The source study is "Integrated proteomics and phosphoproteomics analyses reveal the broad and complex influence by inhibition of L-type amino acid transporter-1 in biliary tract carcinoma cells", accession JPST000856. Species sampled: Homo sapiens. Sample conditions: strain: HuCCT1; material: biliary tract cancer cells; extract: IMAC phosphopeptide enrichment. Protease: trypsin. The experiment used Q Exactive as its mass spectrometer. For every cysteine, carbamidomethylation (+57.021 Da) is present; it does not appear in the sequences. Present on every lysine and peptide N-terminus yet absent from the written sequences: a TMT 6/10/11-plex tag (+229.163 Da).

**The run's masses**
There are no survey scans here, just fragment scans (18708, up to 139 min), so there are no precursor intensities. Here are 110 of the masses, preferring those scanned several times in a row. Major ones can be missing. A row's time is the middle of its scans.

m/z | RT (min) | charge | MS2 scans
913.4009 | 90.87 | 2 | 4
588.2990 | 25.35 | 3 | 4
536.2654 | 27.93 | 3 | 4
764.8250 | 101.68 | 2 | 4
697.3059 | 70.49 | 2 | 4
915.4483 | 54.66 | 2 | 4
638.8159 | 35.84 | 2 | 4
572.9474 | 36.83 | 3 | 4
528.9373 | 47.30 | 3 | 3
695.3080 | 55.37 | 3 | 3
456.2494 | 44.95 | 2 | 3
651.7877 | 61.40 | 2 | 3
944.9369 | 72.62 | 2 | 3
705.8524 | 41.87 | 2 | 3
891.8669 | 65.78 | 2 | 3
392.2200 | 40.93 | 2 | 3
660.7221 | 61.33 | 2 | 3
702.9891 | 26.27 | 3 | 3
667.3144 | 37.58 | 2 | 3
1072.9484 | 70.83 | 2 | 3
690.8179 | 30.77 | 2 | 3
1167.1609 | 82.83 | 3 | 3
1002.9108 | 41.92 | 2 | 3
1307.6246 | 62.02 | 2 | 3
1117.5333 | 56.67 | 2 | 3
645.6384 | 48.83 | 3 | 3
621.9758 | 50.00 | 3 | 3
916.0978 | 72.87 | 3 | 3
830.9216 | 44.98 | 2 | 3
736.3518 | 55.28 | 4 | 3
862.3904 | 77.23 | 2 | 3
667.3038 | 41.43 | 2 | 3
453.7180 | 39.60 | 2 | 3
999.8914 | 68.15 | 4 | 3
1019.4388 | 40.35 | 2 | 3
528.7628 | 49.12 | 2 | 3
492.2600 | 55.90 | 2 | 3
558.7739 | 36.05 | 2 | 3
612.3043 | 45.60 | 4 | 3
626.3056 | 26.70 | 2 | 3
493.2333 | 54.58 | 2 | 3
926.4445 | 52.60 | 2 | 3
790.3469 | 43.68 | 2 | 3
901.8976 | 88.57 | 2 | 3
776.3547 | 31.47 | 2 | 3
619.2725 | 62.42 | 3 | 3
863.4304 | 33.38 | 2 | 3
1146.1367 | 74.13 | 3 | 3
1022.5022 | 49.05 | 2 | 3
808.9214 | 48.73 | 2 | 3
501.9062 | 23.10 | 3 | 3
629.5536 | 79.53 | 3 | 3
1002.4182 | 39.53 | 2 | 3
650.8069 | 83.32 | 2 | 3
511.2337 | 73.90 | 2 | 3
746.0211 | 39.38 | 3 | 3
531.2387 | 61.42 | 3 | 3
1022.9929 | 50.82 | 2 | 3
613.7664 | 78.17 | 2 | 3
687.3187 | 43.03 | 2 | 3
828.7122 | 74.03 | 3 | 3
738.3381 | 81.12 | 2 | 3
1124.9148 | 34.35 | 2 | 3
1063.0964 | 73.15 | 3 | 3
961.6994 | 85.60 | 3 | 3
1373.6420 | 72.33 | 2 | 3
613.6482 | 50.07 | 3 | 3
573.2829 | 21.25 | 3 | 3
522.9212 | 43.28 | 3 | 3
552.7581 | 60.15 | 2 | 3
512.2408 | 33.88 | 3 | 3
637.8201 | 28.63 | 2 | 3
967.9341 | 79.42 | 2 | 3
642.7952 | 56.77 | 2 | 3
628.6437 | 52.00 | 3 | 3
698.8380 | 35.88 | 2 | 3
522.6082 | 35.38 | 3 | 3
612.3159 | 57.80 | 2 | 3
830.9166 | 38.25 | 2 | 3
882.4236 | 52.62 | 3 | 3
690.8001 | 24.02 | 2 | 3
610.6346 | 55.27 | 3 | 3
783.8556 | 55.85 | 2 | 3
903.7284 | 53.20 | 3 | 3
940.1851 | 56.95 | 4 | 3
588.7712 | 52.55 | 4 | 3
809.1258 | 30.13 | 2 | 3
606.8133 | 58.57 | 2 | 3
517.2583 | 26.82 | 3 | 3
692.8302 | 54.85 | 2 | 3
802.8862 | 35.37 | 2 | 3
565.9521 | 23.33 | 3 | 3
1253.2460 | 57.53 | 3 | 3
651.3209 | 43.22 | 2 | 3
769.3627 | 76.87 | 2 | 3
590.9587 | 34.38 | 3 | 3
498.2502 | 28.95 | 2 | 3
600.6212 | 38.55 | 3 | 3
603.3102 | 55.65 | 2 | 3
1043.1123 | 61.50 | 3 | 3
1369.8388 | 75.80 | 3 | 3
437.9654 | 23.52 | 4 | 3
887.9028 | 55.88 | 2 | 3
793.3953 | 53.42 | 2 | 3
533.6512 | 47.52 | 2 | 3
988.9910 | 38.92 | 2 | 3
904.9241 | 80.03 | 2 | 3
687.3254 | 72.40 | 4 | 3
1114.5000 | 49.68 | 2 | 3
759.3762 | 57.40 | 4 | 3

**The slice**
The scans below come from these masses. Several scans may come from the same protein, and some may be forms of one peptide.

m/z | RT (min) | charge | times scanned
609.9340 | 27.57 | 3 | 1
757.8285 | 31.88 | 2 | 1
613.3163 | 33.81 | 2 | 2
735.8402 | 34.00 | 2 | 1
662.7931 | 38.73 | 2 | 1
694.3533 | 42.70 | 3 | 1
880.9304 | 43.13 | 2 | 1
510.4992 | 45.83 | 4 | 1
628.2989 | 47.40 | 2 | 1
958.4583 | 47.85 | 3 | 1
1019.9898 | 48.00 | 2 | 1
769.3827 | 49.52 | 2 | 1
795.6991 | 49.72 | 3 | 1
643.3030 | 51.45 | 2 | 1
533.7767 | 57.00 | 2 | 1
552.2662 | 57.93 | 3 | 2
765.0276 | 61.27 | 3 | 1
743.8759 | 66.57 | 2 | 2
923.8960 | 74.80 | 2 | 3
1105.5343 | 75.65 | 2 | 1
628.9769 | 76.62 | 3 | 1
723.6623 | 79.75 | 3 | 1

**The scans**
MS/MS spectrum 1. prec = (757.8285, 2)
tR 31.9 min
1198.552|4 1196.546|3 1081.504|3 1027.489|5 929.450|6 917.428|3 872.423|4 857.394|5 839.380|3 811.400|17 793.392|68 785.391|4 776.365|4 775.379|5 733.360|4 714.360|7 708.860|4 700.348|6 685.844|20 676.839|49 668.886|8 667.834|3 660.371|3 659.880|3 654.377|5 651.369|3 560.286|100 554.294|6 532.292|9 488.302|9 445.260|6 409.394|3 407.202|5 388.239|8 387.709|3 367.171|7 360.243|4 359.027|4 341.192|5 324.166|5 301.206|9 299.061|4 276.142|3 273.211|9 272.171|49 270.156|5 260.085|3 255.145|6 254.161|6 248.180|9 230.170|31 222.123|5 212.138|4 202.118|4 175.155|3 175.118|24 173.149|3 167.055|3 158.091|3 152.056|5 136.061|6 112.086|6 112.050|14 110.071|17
Explained peaks: {"560.286": "b4", "272.171": "y2", "230.170": "cleaved tag", "175.118": "y1", "301.206": "b1", "532.292": "a4", "273.211": "a1", "388.239": "b2", "714.360": "b6", "929.450": "b9", "445.260": "b3", "255.145": "y2-NH3", "254.161": "y2-H2O", "112.086": "imm(R-NH3)", "857.394": "y9-H3PO4", "341.192": "y3-H3PO4", "872.423": "b8", "360.243": "a2", "785.391": "b7", "260.085": "int SGD", "158.091": "y1-NH3"}
Candidates:
#1 ASGDPGASGM(ox)S(ph)PR, 0.99

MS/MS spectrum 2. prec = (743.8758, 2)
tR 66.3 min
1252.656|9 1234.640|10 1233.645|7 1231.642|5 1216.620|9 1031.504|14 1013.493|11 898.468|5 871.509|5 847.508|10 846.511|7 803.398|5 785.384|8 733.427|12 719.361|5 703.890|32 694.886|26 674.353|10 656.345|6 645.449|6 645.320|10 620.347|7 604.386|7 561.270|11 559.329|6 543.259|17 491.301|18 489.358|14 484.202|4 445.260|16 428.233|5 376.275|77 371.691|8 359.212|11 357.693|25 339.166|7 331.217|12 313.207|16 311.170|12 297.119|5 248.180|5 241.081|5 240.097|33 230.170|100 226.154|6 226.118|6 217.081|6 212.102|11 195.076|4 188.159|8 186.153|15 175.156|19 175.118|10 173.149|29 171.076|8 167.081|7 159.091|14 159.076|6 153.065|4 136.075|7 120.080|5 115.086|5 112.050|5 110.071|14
Explained peaks: {"230.170": "cleaved tag", "376.275": "y1", "694.886": "p-H3PO4^2", "491.301": "y2", "733.427": "y4", "1013.493": "b7-H3PO4", "620.347": "y3", "656.345": "b4-H3PO4", "898.468": "b6-H3PO4"}
Candidates:
#1 T(ph)IDDLEDK, 0.98

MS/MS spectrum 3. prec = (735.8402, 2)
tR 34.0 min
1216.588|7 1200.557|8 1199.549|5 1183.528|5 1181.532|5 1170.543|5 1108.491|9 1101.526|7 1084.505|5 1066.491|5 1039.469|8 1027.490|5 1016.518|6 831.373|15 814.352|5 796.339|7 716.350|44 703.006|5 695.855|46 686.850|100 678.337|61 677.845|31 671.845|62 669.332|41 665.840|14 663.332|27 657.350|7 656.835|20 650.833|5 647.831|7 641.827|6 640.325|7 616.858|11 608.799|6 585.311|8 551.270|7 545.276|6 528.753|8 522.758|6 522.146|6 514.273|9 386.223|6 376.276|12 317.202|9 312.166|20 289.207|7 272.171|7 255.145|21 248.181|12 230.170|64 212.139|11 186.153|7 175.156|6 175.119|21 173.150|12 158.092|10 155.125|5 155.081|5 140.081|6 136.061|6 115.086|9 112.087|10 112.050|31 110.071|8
Explained peaks: {"686.850": "p-H3PO4^2", "230.170": "cleaved tag", "716.350": "y8", "175.119": "y1", "255.145": "y2-NH3", "312.166": "y3-NH3", "831.373": "y9", "158.092": "y1-NH3", "112.087": "imm(R-NH3)", "317.202": "b1", "514.273": "y6", "528.753": "y11-H3PO4^2", "585.311": "y7", "1101.526": "b10-H3PO4", "657.350": "b4-H3PO4", "551.270": "b10-H3PO4^2", "272.171": "y2", "289.207": "a1", "522.758": "b9-H3PO4^2", "386.223": "b2-H3PO4", "814.352": "y9-NH3"}
Candidates:
#1 SS(ph)RDMAGGAGPR, 0.95

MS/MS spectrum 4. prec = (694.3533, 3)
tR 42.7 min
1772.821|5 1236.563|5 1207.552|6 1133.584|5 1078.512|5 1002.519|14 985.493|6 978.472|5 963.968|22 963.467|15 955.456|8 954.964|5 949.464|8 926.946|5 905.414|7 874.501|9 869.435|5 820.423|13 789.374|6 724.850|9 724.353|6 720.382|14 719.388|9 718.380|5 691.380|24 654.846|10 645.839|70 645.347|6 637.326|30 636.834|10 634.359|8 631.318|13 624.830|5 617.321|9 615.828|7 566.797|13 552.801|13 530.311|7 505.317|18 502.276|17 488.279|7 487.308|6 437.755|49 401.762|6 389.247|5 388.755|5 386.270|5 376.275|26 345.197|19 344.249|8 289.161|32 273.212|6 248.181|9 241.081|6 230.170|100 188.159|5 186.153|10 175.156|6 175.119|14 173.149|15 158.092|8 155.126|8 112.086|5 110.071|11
Explained peaks: {"230.170": "cleaved tag", "437.755": "b4^2", "376.275": "y1", "691.380": "y4", "345.197": "b1", "505.317": "y2", "502.276": "b5^2", "820.423": "y5", "566.797": "b6^2", "631.318": "b7^2", "724.850": "b9^2 iso1", "874.501": "b4", "949.464": "y6", "634.359": "y3", "530.311": "int KGD", "1207.552": "y8", "487.308": "y2-H2O", "724.353": "b9^2", "1078.512": "y7"}
Candidates:
#1 DKGDEEEEGEEK, 0.99

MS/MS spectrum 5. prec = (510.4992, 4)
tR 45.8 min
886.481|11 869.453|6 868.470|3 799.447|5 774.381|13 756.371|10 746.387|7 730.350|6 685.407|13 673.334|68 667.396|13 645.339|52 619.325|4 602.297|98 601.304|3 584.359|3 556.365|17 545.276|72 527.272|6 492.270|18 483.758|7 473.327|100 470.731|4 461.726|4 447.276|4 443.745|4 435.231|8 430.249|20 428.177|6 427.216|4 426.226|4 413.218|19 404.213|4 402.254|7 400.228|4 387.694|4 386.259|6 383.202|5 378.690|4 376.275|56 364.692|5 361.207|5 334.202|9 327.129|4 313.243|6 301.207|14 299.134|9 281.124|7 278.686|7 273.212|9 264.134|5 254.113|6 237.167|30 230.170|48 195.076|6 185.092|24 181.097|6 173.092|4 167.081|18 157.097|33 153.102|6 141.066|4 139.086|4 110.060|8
Explained peaks: {"473.327": "y2", "602.297": "b4", "545.276": "b3", "673.334": "b5", "376.275": "y1", "645.339": "a5", "230.170": "cleaved tag", "157.097": "int PS-CO", "237.167": "y2^2", "185.092": "int PS", "430.249": "b2", "167.081": "int PS-H2O", "492.270": "y7-H3PO4^2", "556.365": "y3-H3PO4", "301.207": "b1", "685.407": "y4-H3PO4", "774.381": "b6", "886.481": "y6-H3PO4", "756.371": "b6-H2O", "273.212": "a1", "299.134": "int PSN", "278.686": "y3-H3PO4^2", "402.254": "a2", "281.124": "int PSN-H2O", "746.387": "a6", "428.177": "int PSNE", "799.447": "y5-H3PO4", "443.745": "y6-H3PO4^2", "400.228": "y5-H3PO4^2", "173.092": "int AT"}
Candidates:
#1 AEDGATPSPSNET(ph)PK, 0.99

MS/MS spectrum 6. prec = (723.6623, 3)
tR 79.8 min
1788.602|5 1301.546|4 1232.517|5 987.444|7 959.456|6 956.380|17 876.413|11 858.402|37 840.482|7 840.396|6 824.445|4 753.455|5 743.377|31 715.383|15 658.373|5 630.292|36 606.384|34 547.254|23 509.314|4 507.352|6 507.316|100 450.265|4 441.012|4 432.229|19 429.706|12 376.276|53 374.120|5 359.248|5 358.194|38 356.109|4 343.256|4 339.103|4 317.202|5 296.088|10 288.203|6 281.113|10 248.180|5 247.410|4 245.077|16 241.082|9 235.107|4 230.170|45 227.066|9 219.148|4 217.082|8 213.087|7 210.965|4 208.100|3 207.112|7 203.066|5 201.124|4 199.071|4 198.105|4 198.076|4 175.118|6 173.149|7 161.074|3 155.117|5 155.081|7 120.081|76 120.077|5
Explained peaks: {"507.316": "y2", "120.081": "imm(F)", "376.276": "y1", "230.170": "cleaved tag", "858.402": "b6-H3PO4", "630.292": "b4-H3PO4", "606.384": "y3", "743.377": "b5-H3PO4", "547.254": "b3", "432.229": "b2", "956.380": "b6", "245.077": "int DE", "227.066": "int DE-H2O", "217.082": "int DE-CO", "987.444": "b7-H3PO4", "840.482": "y5", "207.112": "int SF-CO", "317.202": "b1", "203.066": "int DS", "374.120": "int DEE", "359.248": "y1-NH3", "753.455": "y4", "235.107": "int SF", "356.109": "int DEE-H2O"}
Candidates:
#1 SDDT(ph)LDEEDSFVMK, 0.99

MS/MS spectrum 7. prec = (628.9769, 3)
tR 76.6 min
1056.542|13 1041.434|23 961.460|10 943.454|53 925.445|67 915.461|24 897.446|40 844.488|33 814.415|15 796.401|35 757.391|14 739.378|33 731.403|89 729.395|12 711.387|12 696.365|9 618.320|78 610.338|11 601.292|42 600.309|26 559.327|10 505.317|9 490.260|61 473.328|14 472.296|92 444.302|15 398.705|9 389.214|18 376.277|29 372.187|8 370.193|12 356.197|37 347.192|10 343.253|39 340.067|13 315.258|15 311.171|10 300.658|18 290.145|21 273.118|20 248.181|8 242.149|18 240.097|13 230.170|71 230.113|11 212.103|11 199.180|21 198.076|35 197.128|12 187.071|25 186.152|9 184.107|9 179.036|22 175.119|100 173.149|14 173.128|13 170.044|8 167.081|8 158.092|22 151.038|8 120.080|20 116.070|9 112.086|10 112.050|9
Explained peaks: {"175.119": "y1", "472.296": "b2", "731.403": "y6", "618.320": "y5", "230.170": "cleaved tag", "490.260": "y4", "943.454": "b7-H3PO4", "601.292": "y5-NH3", "343.253": "b1", "844.488": "y7", "600.309": "y5-H2O", "187.071": "int EG", "1041.434": "b7", "158.092": "y1-NH3", "290.145": "y2", "273.118": "y2-NH3", "300.658": "y5-H2O^2", "389.214": "y3", "242.149": "int IQ", "444.302": "a2", "315.258": "a1", "814.415": "b6-H3PO4", "757.391": "b5-H3PO4", "1056.542": "b8-H3PO4", "230.113": "int QT", "212.103": "int QT-H2O", "112.086": "imm(R-NH3)", "559.327": "b3", "372.187": "y3-NH3"}
Candidates:
#1 LESS(ph)EGEIIQTVDR, 0.95

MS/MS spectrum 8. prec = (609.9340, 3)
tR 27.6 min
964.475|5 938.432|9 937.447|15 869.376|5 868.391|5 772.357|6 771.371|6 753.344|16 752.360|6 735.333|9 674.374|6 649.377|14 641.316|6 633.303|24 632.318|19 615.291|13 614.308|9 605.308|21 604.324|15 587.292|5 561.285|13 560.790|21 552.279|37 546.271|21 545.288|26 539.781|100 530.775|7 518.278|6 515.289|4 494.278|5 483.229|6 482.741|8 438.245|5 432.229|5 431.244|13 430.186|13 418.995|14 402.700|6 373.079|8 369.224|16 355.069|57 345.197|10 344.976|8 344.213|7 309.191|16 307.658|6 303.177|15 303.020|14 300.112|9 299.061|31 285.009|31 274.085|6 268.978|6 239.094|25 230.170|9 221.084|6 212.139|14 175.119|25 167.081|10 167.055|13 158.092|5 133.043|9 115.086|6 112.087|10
Explained peaks: -
Candidates: unassigned

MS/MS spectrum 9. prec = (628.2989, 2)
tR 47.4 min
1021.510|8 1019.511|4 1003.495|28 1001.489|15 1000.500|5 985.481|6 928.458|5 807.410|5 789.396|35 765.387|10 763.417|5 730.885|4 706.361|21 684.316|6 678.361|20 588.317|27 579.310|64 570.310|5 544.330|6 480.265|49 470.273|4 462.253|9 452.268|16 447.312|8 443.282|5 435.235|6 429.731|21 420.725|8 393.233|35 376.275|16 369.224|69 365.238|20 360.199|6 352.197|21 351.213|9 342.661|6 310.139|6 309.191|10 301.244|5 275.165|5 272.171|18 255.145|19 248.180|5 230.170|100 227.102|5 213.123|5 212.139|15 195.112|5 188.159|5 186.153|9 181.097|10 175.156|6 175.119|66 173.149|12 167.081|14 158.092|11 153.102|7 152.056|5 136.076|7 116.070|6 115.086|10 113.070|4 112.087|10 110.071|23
Explained peaks: {"230.170": "cleaved tag", "369.224": "y3", "175.119": "y1", "579.310": "p-H3PO4^2", "480.265": "b2", "789.396": "b5-H3PO4", "393.233": "b1", "706.361": "b4", "352.197": "y3-NH3", "678.361": "y6-H3PO4", "365.238": "a1", "255.145": "y2-NH3", "272.171": "y2", "452.268": "a2", "158.092": "y1-NH3", "765.387": "y7-H3PO4", "112.087": "imm(R-NH3)", "351.213": "y3-H2O", "462.253": "b2-H2O", "136.076": "imm(Y)", "227.102": "int PE", "195.112": "int PP"}
Candidates:
#1 YSPET(ph)PPR, 0.99

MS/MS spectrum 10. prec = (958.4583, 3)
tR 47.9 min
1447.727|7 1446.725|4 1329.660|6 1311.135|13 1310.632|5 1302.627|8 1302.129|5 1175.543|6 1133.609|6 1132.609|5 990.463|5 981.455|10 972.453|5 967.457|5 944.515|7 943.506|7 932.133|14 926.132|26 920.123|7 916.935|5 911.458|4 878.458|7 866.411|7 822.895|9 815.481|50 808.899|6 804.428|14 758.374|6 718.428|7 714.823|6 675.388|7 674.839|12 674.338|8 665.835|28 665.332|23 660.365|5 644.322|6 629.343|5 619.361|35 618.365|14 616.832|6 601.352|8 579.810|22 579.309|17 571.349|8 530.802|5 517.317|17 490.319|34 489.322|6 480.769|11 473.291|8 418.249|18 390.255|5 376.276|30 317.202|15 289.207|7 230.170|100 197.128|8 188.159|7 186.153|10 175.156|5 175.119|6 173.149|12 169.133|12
Explained peaks: {"230.170": "cleaved tag", "815.481": "y5", "619.361": "y3", "490.319": "y2", "376.276": "y1", "665.835": "b11-H3PO4^2 iso1", "665.332": "b11-H3PO4^2", "579.810": "b9-H3PO4^2 iso1", "418.249": "b2", "579.309": "b9-H3PO4^2", "517.317": "b3", "317.202": "b1", "804.428": "b6", "618.365": "b4", "169.133": "int PV-CO", "480.769": "b7^2", "197.128": "int PV", "473.291": "y2-NH3", "601.352": "y3-H2O", "675.388": "b5", "718.428": "y4", "289.207": "a1", "1447.727": "y11 iso1", "944.515": "y6", "943.506": "b7-NH3", "1329.660": "b11-H3PO4", "489.322": "a3", "1133.609": "y8 iso1", "1132.609": "y8", "390.255": "a2", "1446.725": "y11"}
Candidates:
#1 STVTGERQS(ph)GDGQESTEPVENK, 0.99

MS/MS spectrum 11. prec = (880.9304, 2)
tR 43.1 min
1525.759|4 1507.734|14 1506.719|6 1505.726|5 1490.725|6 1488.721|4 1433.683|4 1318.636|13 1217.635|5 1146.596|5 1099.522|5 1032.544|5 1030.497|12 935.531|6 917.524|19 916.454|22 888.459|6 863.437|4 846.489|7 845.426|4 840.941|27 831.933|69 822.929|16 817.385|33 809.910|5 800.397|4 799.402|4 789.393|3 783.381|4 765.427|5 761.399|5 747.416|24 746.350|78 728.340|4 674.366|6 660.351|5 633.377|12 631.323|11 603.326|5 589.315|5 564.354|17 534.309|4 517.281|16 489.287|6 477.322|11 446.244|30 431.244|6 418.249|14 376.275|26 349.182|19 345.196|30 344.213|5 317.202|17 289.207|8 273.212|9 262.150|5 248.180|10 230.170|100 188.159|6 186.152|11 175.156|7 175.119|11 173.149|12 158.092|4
Explained peaks: {"230.170": "cleaved tag", "746.350": "b5", "831.933": "p-H3PO4^2", "817.385": "b6", "446.244": "b2", "376.275": "y1", "747.416": "y5-H3PO4", "916.454": "b7", "917.524": "y7-H3PO4", "317.202": "b1", "564.354": "y3", "517.281": "b3", "418.249": "a2", "1030.497": "b8", "633.377": "y4-H3PO4", "631.323": "b4", "477.322": "y2", "289.207": "a1", "846.489": "y6-H3PO4", "888.459": "a7", "489.287": "a3", "1099.522": "b9-H3PO4", "1032.544": "y8-H3PO4", "603.326": "a4", "1217.635": "y10-H3PO4", "1146.596": "y9-H3PO4", "728.340": "b5-H2O", "789.393": "a6"}
Candidates:
#1 SEANDAVNS(ph)STK, 0.98

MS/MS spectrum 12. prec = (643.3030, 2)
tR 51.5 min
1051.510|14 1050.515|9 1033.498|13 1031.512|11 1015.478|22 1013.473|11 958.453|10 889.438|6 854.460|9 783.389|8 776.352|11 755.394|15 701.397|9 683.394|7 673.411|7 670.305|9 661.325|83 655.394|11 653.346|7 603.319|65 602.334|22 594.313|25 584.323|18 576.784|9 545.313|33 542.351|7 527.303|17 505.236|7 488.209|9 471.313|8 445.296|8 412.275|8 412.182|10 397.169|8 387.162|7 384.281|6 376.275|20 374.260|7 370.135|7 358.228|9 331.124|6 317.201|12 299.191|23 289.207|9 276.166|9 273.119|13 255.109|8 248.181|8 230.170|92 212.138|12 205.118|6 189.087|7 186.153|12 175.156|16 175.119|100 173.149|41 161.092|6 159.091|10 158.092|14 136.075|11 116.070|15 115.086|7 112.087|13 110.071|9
Explained peaks: {"175.119": "y1", "230.170": "cleaved tag", "661.325": "y6", "594.313": "p-H3PO4^2", "584.323": "b4-H3PO4", "527.303": "b3-H3PO4", "158.092": "y1-NH3", "273.119": "y2-NH3", "112.087": "imm(R-NH3)", "776.352": "y7", "488.209": "y4-NH3", "412.275": "b2-H3PO4", "397.169": "b1", "505.236": "y4", "683.394": "b5-H3PO4", "387.162": "y3-NH3", "331.124": "int TND", "889.438": "y8"}
Candidates:
#1 S(ph)LDGVTNDR, 0.99

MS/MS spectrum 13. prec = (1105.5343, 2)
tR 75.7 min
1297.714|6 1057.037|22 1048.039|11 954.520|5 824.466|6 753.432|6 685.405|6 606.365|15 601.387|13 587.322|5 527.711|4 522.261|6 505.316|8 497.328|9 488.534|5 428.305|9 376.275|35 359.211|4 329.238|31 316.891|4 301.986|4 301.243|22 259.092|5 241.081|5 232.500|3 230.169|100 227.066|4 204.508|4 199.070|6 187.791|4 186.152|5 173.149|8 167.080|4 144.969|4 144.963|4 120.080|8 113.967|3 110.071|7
Explained peaks: {"230.169": "cleaved tag", "376.275": "y1", "329.238": "b1", "301.243": "a1", "606.365": "y3", "497.328": "b3-H3PO4", "428.305": "b2", "505.316": "y2", "120.080": "imm(F)", "753.432": "y4", "824.466": "y5", "685.405": "b5-H3PO4"}
Candidates:
#1 VVS(ph)STSEEEEAFTEK, 0.75
#2 VVSS(ph)TSEEEEAFTEK, 0.10
#3 VVSST(ph)SEEEEAFTEK, 0.10
#4 VVSSTS(ph)EEEEAFTEK, 0.05
Localization is not certain.

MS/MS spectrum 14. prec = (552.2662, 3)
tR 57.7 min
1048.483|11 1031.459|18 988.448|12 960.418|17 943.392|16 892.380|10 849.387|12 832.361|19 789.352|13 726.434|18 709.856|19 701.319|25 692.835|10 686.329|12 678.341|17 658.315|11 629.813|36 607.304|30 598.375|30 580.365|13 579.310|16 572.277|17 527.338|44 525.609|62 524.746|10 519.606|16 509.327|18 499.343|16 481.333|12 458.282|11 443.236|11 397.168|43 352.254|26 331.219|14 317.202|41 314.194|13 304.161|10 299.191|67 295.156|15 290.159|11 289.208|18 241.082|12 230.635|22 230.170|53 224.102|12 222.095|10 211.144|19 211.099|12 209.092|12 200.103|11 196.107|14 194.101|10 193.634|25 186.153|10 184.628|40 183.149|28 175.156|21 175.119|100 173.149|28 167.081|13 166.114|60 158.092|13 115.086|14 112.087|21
Explained peaks: {"175.119": "y1", "166.114": "y2^2", "230.170": "cleaved tag", "397.168": "b1", "629.813": "y10^2", "607.304": "b3", "183.149": "int PL-CO", "701.319": "y5-NH3", "230.635": "y3^2", "112.087": "imm(R-NH3)", "211.144": "int PL", "832.361": "y6-NH3", "1031.459": "y8-NH3", "509.327": "b3-H3PO4", "678.341": "b4", "572.277": "y4-NH3", "960.418": "y7-NH3", "519.606": "p-H3PO4^3", "579.310": "a3", "295.156": "y4^2", "331.219": "y2", "580.365": "b4-H3PO4", "158.092": "y1-NH3", "314.194": "y2-NH3", "849.387": "y6", "200.103": "int AQ", "443.236": "y3-NH3", "1048.483": "y8", "524.746": "y8^2"}
Candidates:
#1 S(ph)PLAQMEEERR, 0.99

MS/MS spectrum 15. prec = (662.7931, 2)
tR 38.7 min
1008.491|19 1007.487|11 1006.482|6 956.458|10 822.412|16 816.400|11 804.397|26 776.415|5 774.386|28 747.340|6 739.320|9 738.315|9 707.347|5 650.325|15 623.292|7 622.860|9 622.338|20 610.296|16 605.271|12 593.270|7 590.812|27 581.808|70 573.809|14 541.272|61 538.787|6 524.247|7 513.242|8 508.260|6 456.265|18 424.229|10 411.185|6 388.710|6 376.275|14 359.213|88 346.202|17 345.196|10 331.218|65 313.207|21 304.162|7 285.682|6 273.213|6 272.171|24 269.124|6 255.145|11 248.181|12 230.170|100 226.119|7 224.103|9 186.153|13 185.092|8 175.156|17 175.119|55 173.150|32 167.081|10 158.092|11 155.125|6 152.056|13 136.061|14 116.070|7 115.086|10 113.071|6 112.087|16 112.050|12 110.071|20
Explained peaks: {"230.170": "cleaved tag", "359.213": "b1", "331.218": "a1", "541.272": "y5-CH4SO", "175.119": "y1", "622.338": "b4-H3PO4", "456.265": "b2", "112.087": "imm(R-NH3)", "605.271": "y5", "158.092": "y1-NH3", "304.162": "y2", "776.415": "b6-H3PO4"}
Candidates:
#1 EPPS(ph)PGM(ox)ER, 0.99

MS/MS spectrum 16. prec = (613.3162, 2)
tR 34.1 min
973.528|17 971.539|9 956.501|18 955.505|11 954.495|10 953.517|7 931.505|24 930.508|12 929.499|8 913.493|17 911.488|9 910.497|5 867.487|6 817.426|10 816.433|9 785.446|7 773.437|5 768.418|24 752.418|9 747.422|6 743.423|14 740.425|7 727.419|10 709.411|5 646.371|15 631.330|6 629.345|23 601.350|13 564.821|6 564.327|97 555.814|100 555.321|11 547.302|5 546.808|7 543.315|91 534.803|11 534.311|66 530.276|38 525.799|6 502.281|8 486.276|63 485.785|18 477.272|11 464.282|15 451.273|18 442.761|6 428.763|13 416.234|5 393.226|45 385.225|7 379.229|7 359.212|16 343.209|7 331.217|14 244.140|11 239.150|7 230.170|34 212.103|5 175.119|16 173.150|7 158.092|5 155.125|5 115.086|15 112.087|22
Explained peaks: {"564.327": "p-H3PO4^2", "393.226": "b5^2", "530.276": "b3", "230.170": "cleaved tag", "768.418": "b5-NH3", "629.345": "b4", "112.087": "imm(R-NH3)", "175.119": "y1", "359.212": "b1", "331.217": "a1", "601.350": "a4", "477.272": "b7-H3PO4^2", "244.140": "y2-H3PO4", "502.281": "a3", "343.209": "y3-H3PO4", "785.446": "b5", "385.225": "y7-H3PO4^2", "442.761": "b6^2", "867.487": "b6-NH3", "416.234": "b2", "158.092": "y1-NH3"}
Candidates:
#1 EGNVRVS(ph)R, 0.99

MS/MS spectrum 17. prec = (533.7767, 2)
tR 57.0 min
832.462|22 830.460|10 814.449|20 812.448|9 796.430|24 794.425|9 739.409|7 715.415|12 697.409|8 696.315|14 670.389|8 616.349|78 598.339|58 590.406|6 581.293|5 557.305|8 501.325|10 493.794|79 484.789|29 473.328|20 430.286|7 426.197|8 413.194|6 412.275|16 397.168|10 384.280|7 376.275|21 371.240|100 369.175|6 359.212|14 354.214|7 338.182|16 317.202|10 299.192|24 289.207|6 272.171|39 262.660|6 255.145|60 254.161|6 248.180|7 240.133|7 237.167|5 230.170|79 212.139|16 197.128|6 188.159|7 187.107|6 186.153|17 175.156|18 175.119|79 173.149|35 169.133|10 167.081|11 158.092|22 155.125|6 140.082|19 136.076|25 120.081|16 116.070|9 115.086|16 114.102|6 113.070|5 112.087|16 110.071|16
Explained peaks: {"371.240": "y3", "175.119": "y1", "230.170": "cleaved tag", "255.145": "y2-NH3", "598.339": "b4-H3PO4", "272.171": "y2", "484.789": "p-H3PO4^2", "158.092": "y1-NH3", "112.087": "imm(R-NH3)", "412.275": "b2-H3PO4", "696.315": "b4", "397.168": "b1", "697.409": "b5-H3PO4", "670.389": "y6", "557.305": "y5", "354.214": "y3-NH3", "254.161": "y2-H2O", "369.175": "a1", "581.293": "b3"}
Candidates:
#1 S(ph)LADVPR, 0.99

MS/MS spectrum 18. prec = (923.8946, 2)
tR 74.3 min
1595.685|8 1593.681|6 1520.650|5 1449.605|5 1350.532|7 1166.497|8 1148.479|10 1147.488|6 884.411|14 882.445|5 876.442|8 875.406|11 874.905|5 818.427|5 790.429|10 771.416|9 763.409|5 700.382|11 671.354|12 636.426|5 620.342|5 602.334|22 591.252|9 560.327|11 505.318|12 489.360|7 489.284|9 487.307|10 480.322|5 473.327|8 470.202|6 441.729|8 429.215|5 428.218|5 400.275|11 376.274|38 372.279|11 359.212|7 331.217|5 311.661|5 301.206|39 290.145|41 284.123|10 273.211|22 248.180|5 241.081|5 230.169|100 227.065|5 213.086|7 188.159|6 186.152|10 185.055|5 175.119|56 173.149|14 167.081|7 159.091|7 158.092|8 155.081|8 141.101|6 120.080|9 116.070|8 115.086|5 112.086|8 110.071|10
Explained peaks: {"230.169": "cleaved tag", "175.119": "y1", "290.145": "y2", "301.206": "b1", "602.334": "b4", "273.211": "a1", "671.354": "b5-H3PO4", "372.279": "a2", "400.275": "b2", "284.123": "int PGE", "487.307": "b3", "120.080": "imm(F)", "591.252": "y4", "158.092": "y1-NH3", "112.086": "imm(R-NH3)", "159.091": "imm(W)", "470.202": "int PGEW", "1147.488": "y10-H3PO4", "874.905": "p-H3PO4^2", "818.427": "b6-H3PO4"}
Candidates:
#1 AVSDS(ph)FGPGEWDDR, 0.99

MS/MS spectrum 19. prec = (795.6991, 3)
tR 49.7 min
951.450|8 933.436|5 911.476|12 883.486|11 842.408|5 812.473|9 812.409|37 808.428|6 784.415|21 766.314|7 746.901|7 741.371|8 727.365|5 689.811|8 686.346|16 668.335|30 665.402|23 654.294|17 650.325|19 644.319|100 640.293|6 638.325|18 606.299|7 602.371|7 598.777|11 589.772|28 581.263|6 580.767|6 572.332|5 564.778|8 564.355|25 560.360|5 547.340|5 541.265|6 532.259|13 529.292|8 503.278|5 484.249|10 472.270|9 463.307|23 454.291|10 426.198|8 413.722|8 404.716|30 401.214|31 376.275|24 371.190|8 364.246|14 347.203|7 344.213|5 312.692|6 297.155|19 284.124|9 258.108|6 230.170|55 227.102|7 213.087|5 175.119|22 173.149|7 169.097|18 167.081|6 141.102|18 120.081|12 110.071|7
Explained peaks: {"644.319": "b5", "230.170": "cleaved tag", "812.409": "b7", "401.214": "y3", "668.335": "y6-H3PO4", "175.119": "y1", "784.415": "a7", "297.155": "int PAQ", "911.476": "b8", "883.486": "a8", "484.249": "y4-H2O", "284.124": "int DPA", "472.270": "b3", "951.450": "y9-H3PO4", "741.371": "b6", "529.292": "b4", "766.314": "y6", "344.213": "b2"}
Candidates:
#1 GGQGDPAVPAQQPADPS(ph)TPER selected as M+1, 0.90

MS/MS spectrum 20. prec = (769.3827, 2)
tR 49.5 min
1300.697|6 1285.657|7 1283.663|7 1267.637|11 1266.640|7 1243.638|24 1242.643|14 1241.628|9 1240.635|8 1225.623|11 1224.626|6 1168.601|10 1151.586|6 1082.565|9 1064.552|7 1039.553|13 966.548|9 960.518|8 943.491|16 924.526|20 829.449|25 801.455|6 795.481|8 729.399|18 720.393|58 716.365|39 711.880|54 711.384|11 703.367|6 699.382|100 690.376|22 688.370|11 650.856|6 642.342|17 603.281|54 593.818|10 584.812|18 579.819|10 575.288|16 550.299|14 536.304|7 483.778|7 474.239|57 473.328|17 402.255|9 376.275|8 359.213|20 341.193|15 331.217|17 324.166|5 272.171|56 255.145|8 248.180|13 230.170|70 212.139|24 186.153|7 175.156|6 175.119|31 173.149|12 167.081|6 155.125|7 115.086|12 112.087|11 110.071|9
Explained peaks: {"230.170": "cleaved tag", "720.393": "p-H3PO4^2", "474.239": "b2", "272.171": "y2", "603.281": "b3", "716.365": "b4", "175.119": "y1", "829.449": "b5", "359.213": "b1", "584.812": "b8-H3PO4^2", "331.217": "a1", "575.288": "a3", "943.491": "b6", "341.193": "y3-H3PO4", "550.299": "b7^2", "688.370": "a4", "112.087": "imm(R-NH3)", "966.548": "y8-H3PO4", "1082.565": "b7-NH3", "255.145": "y2-NH3", "483.778": "y8-H3PO4^2", "801.455": "a5"}
Candidates:
#1 EDEILNRS(ph)PR, 0.99

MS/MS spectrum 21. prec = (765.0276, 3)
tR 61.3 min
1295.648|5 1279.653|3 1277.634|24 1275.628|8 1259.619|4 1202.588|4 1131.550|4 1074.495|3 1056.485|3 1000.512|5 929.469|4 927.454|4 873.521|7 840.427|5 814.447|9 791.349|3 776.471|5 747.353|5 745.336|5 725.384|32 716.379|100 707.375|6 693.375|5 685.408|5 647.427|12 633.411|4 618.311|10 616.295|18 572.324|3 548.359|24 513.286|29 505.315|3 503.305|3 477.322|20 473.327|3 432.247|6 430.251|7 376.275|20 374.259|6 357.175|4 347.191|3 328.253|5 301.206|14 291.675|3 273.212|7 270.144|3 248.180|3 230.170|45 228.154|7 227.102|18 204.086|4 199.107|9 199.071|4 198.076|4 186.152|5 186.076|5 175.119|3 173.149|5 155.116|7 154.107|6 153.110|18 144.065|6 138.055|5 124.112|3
Explained peaks: {"230.170": "cleaved tag", "513.286": "b3-H3PO4", "548.359": "y3", "376.275": "y1", "477.322": "y2", "301.206": "b1", "647.427": "y4", "273.212": "a1", "873.521": "y6", "430.251": "b2", "776.471": "y5", "840.427": "b6-H3PO4", "927.454": "b7-H3PO4", "791.349": "b5-H2O"}
Candidates:
#1 AET(ph)PTESVS(ph)EPEVATK, 0.85
#2 AET(ph)PTES(ph)VSEPEVATK, 0.10
Localization is not certain.

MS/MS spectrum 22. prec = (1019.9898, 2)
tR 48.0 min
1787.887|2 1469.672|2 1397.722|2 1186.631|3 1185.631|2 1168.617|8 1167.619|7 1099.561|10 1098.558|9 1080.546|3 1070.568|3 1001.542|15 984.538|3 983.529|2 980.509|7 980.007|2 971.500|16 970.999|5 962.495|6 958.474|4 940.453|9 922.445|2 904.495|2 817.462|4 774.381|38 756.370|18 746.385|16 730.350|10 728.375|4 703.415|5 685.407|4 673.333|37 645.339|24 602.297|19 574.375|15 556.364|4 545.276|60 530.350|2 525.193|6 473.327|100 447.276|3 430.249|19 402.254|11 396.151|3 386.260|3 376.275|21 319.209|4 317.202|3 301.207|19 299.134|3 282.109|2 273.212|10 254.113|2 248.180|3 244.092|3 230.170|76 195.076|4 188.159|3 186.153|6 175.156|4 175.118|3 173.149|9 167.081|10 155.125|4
Same neutral mass as scan 5, at another charge, but 2 min later. A modification may sit on another residue here, which would move the fragments between the two sites. Recurring here: that scan's b1, b2, b3, b4, b5, y1 and y2.
Explained peaks: {"473.327": "y2", "230.170": "cleaved tag", "545.276": "b3", "673.333": "b5", "645.339": "a5", "376.275": "y1", "430.249": "b2", "301.207": "b1", "602.297": "b4", "756.370": "b6-H3PO4", "574.375": "y3", "1001.542": "y7", "402.254": "a2", "273.212": "a1", "940.453": "b8-H3PO4", "1168.617": "y9-H2O iso1", "1167.619": "y9-H2O", "703.415": "y4", "970.999": "p-H3PO4^2", "817.462": "y5", "685.407": "y4-H2O", "556.364": "y3-H2O", "299.134": "int PSN", "1070.568": "y8-H2O", "244.092": "int NE", "1186.631": "y9 iso1", "983.529": "y7-H2O", "1185.631": "y9", "904.495": "y6"}
Candidates:
#1 AEDGAT(ph)PSPSNETPK, 0.65
#2 AEDGATPS(ph)PSNETPK, 0.30
Localization is not certain.

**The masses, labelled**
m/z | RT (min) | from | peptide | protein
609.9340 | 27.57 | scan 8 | unassigned | -
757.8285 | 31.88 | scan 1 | ASGDPGASGM(ox)S(ph)PR | RBM15B
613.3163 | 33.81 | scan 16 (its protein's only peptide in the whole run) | EGNVRVS(ph)R | GNB4 (or a close relative) (rests on one peptide)
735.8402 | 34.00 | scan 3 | SS(ph)RDMAGGAGPR | KLC2
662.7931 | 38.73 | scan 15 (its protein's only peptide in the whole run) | EPPS(ph)PGM(ox)ER | RRP1 (rests on one peptide)
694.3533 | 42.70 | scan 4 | DKGDEEEEGEEK | CANX
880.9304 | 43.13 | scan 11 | SEANDAVNS(ph)STK | CASC3
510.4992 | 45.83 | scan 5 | AEDGATPSPSNET(ph)PK | MARCKS
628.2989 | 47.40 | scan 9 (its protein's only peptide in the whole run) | YSPET(ph)PPR | RGPD5 (or a close relative) (rests on one peptide)
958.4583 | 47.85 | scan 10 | STVTGERQS(ph)GDGQESTEPVENK | CASC3
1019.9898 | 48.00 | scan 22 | AEDGAT(ph)PSPSNETPK (site uncertain) | MARCKS
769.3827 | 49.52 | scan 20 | EDEILNRS(ph)PR | CANX
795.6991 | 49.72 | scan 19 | GGQGDPAVPAQQPADPS(ph)TPER selected as M+1 | ZNF185
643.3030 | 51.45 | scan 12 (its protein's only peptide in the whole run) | S(ph)LDGVTNDR | DHCR7 (rests on one peptide)
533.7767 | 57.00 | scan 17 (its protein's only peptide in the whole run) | S(ph)LADVPR | SAV1 (rests on one peptide)
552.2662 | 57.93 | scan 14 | S(ph)PLAQMEEERR | SEPTIN7
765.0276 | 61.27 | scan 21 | AET(ph)PTESVS(ph)EPEVATK (site uncertain) | LIG1
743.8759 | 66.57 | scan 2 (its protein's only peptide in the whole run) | T(ph)IDDLEDK | TPM3 (rests on one peptide)
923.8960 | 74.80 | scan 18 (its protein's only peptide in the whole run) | AVSDS(ph)FGPGEWDDR | TMBIM1 (rests on one peptide)
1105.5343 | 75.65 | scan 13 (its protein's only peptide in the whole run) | VVS(ph)STSEEEEAFTEK (site uncertain) | OXR1 (rests on one peptide)
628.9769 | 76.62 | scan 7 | LESS(ph)EGEIIQTVDR | SCAF11
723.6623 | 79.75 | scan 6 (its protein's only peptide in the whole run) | SDDT(ph)LDEEDSFVMK | DAPK1 (rests on one peptide)

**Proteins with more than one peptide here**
- Scans 4 and 20: 2 peptides of Calnexin (CANX, P27824). These scans cover residues 536-547 and 576-585 of its 592 residues.
- Scans 10 and 11: 2 peptides of Protein CASC3 (CASC3, O15234). These scans cover residues 117-128 and 140-161 of its 703 residues.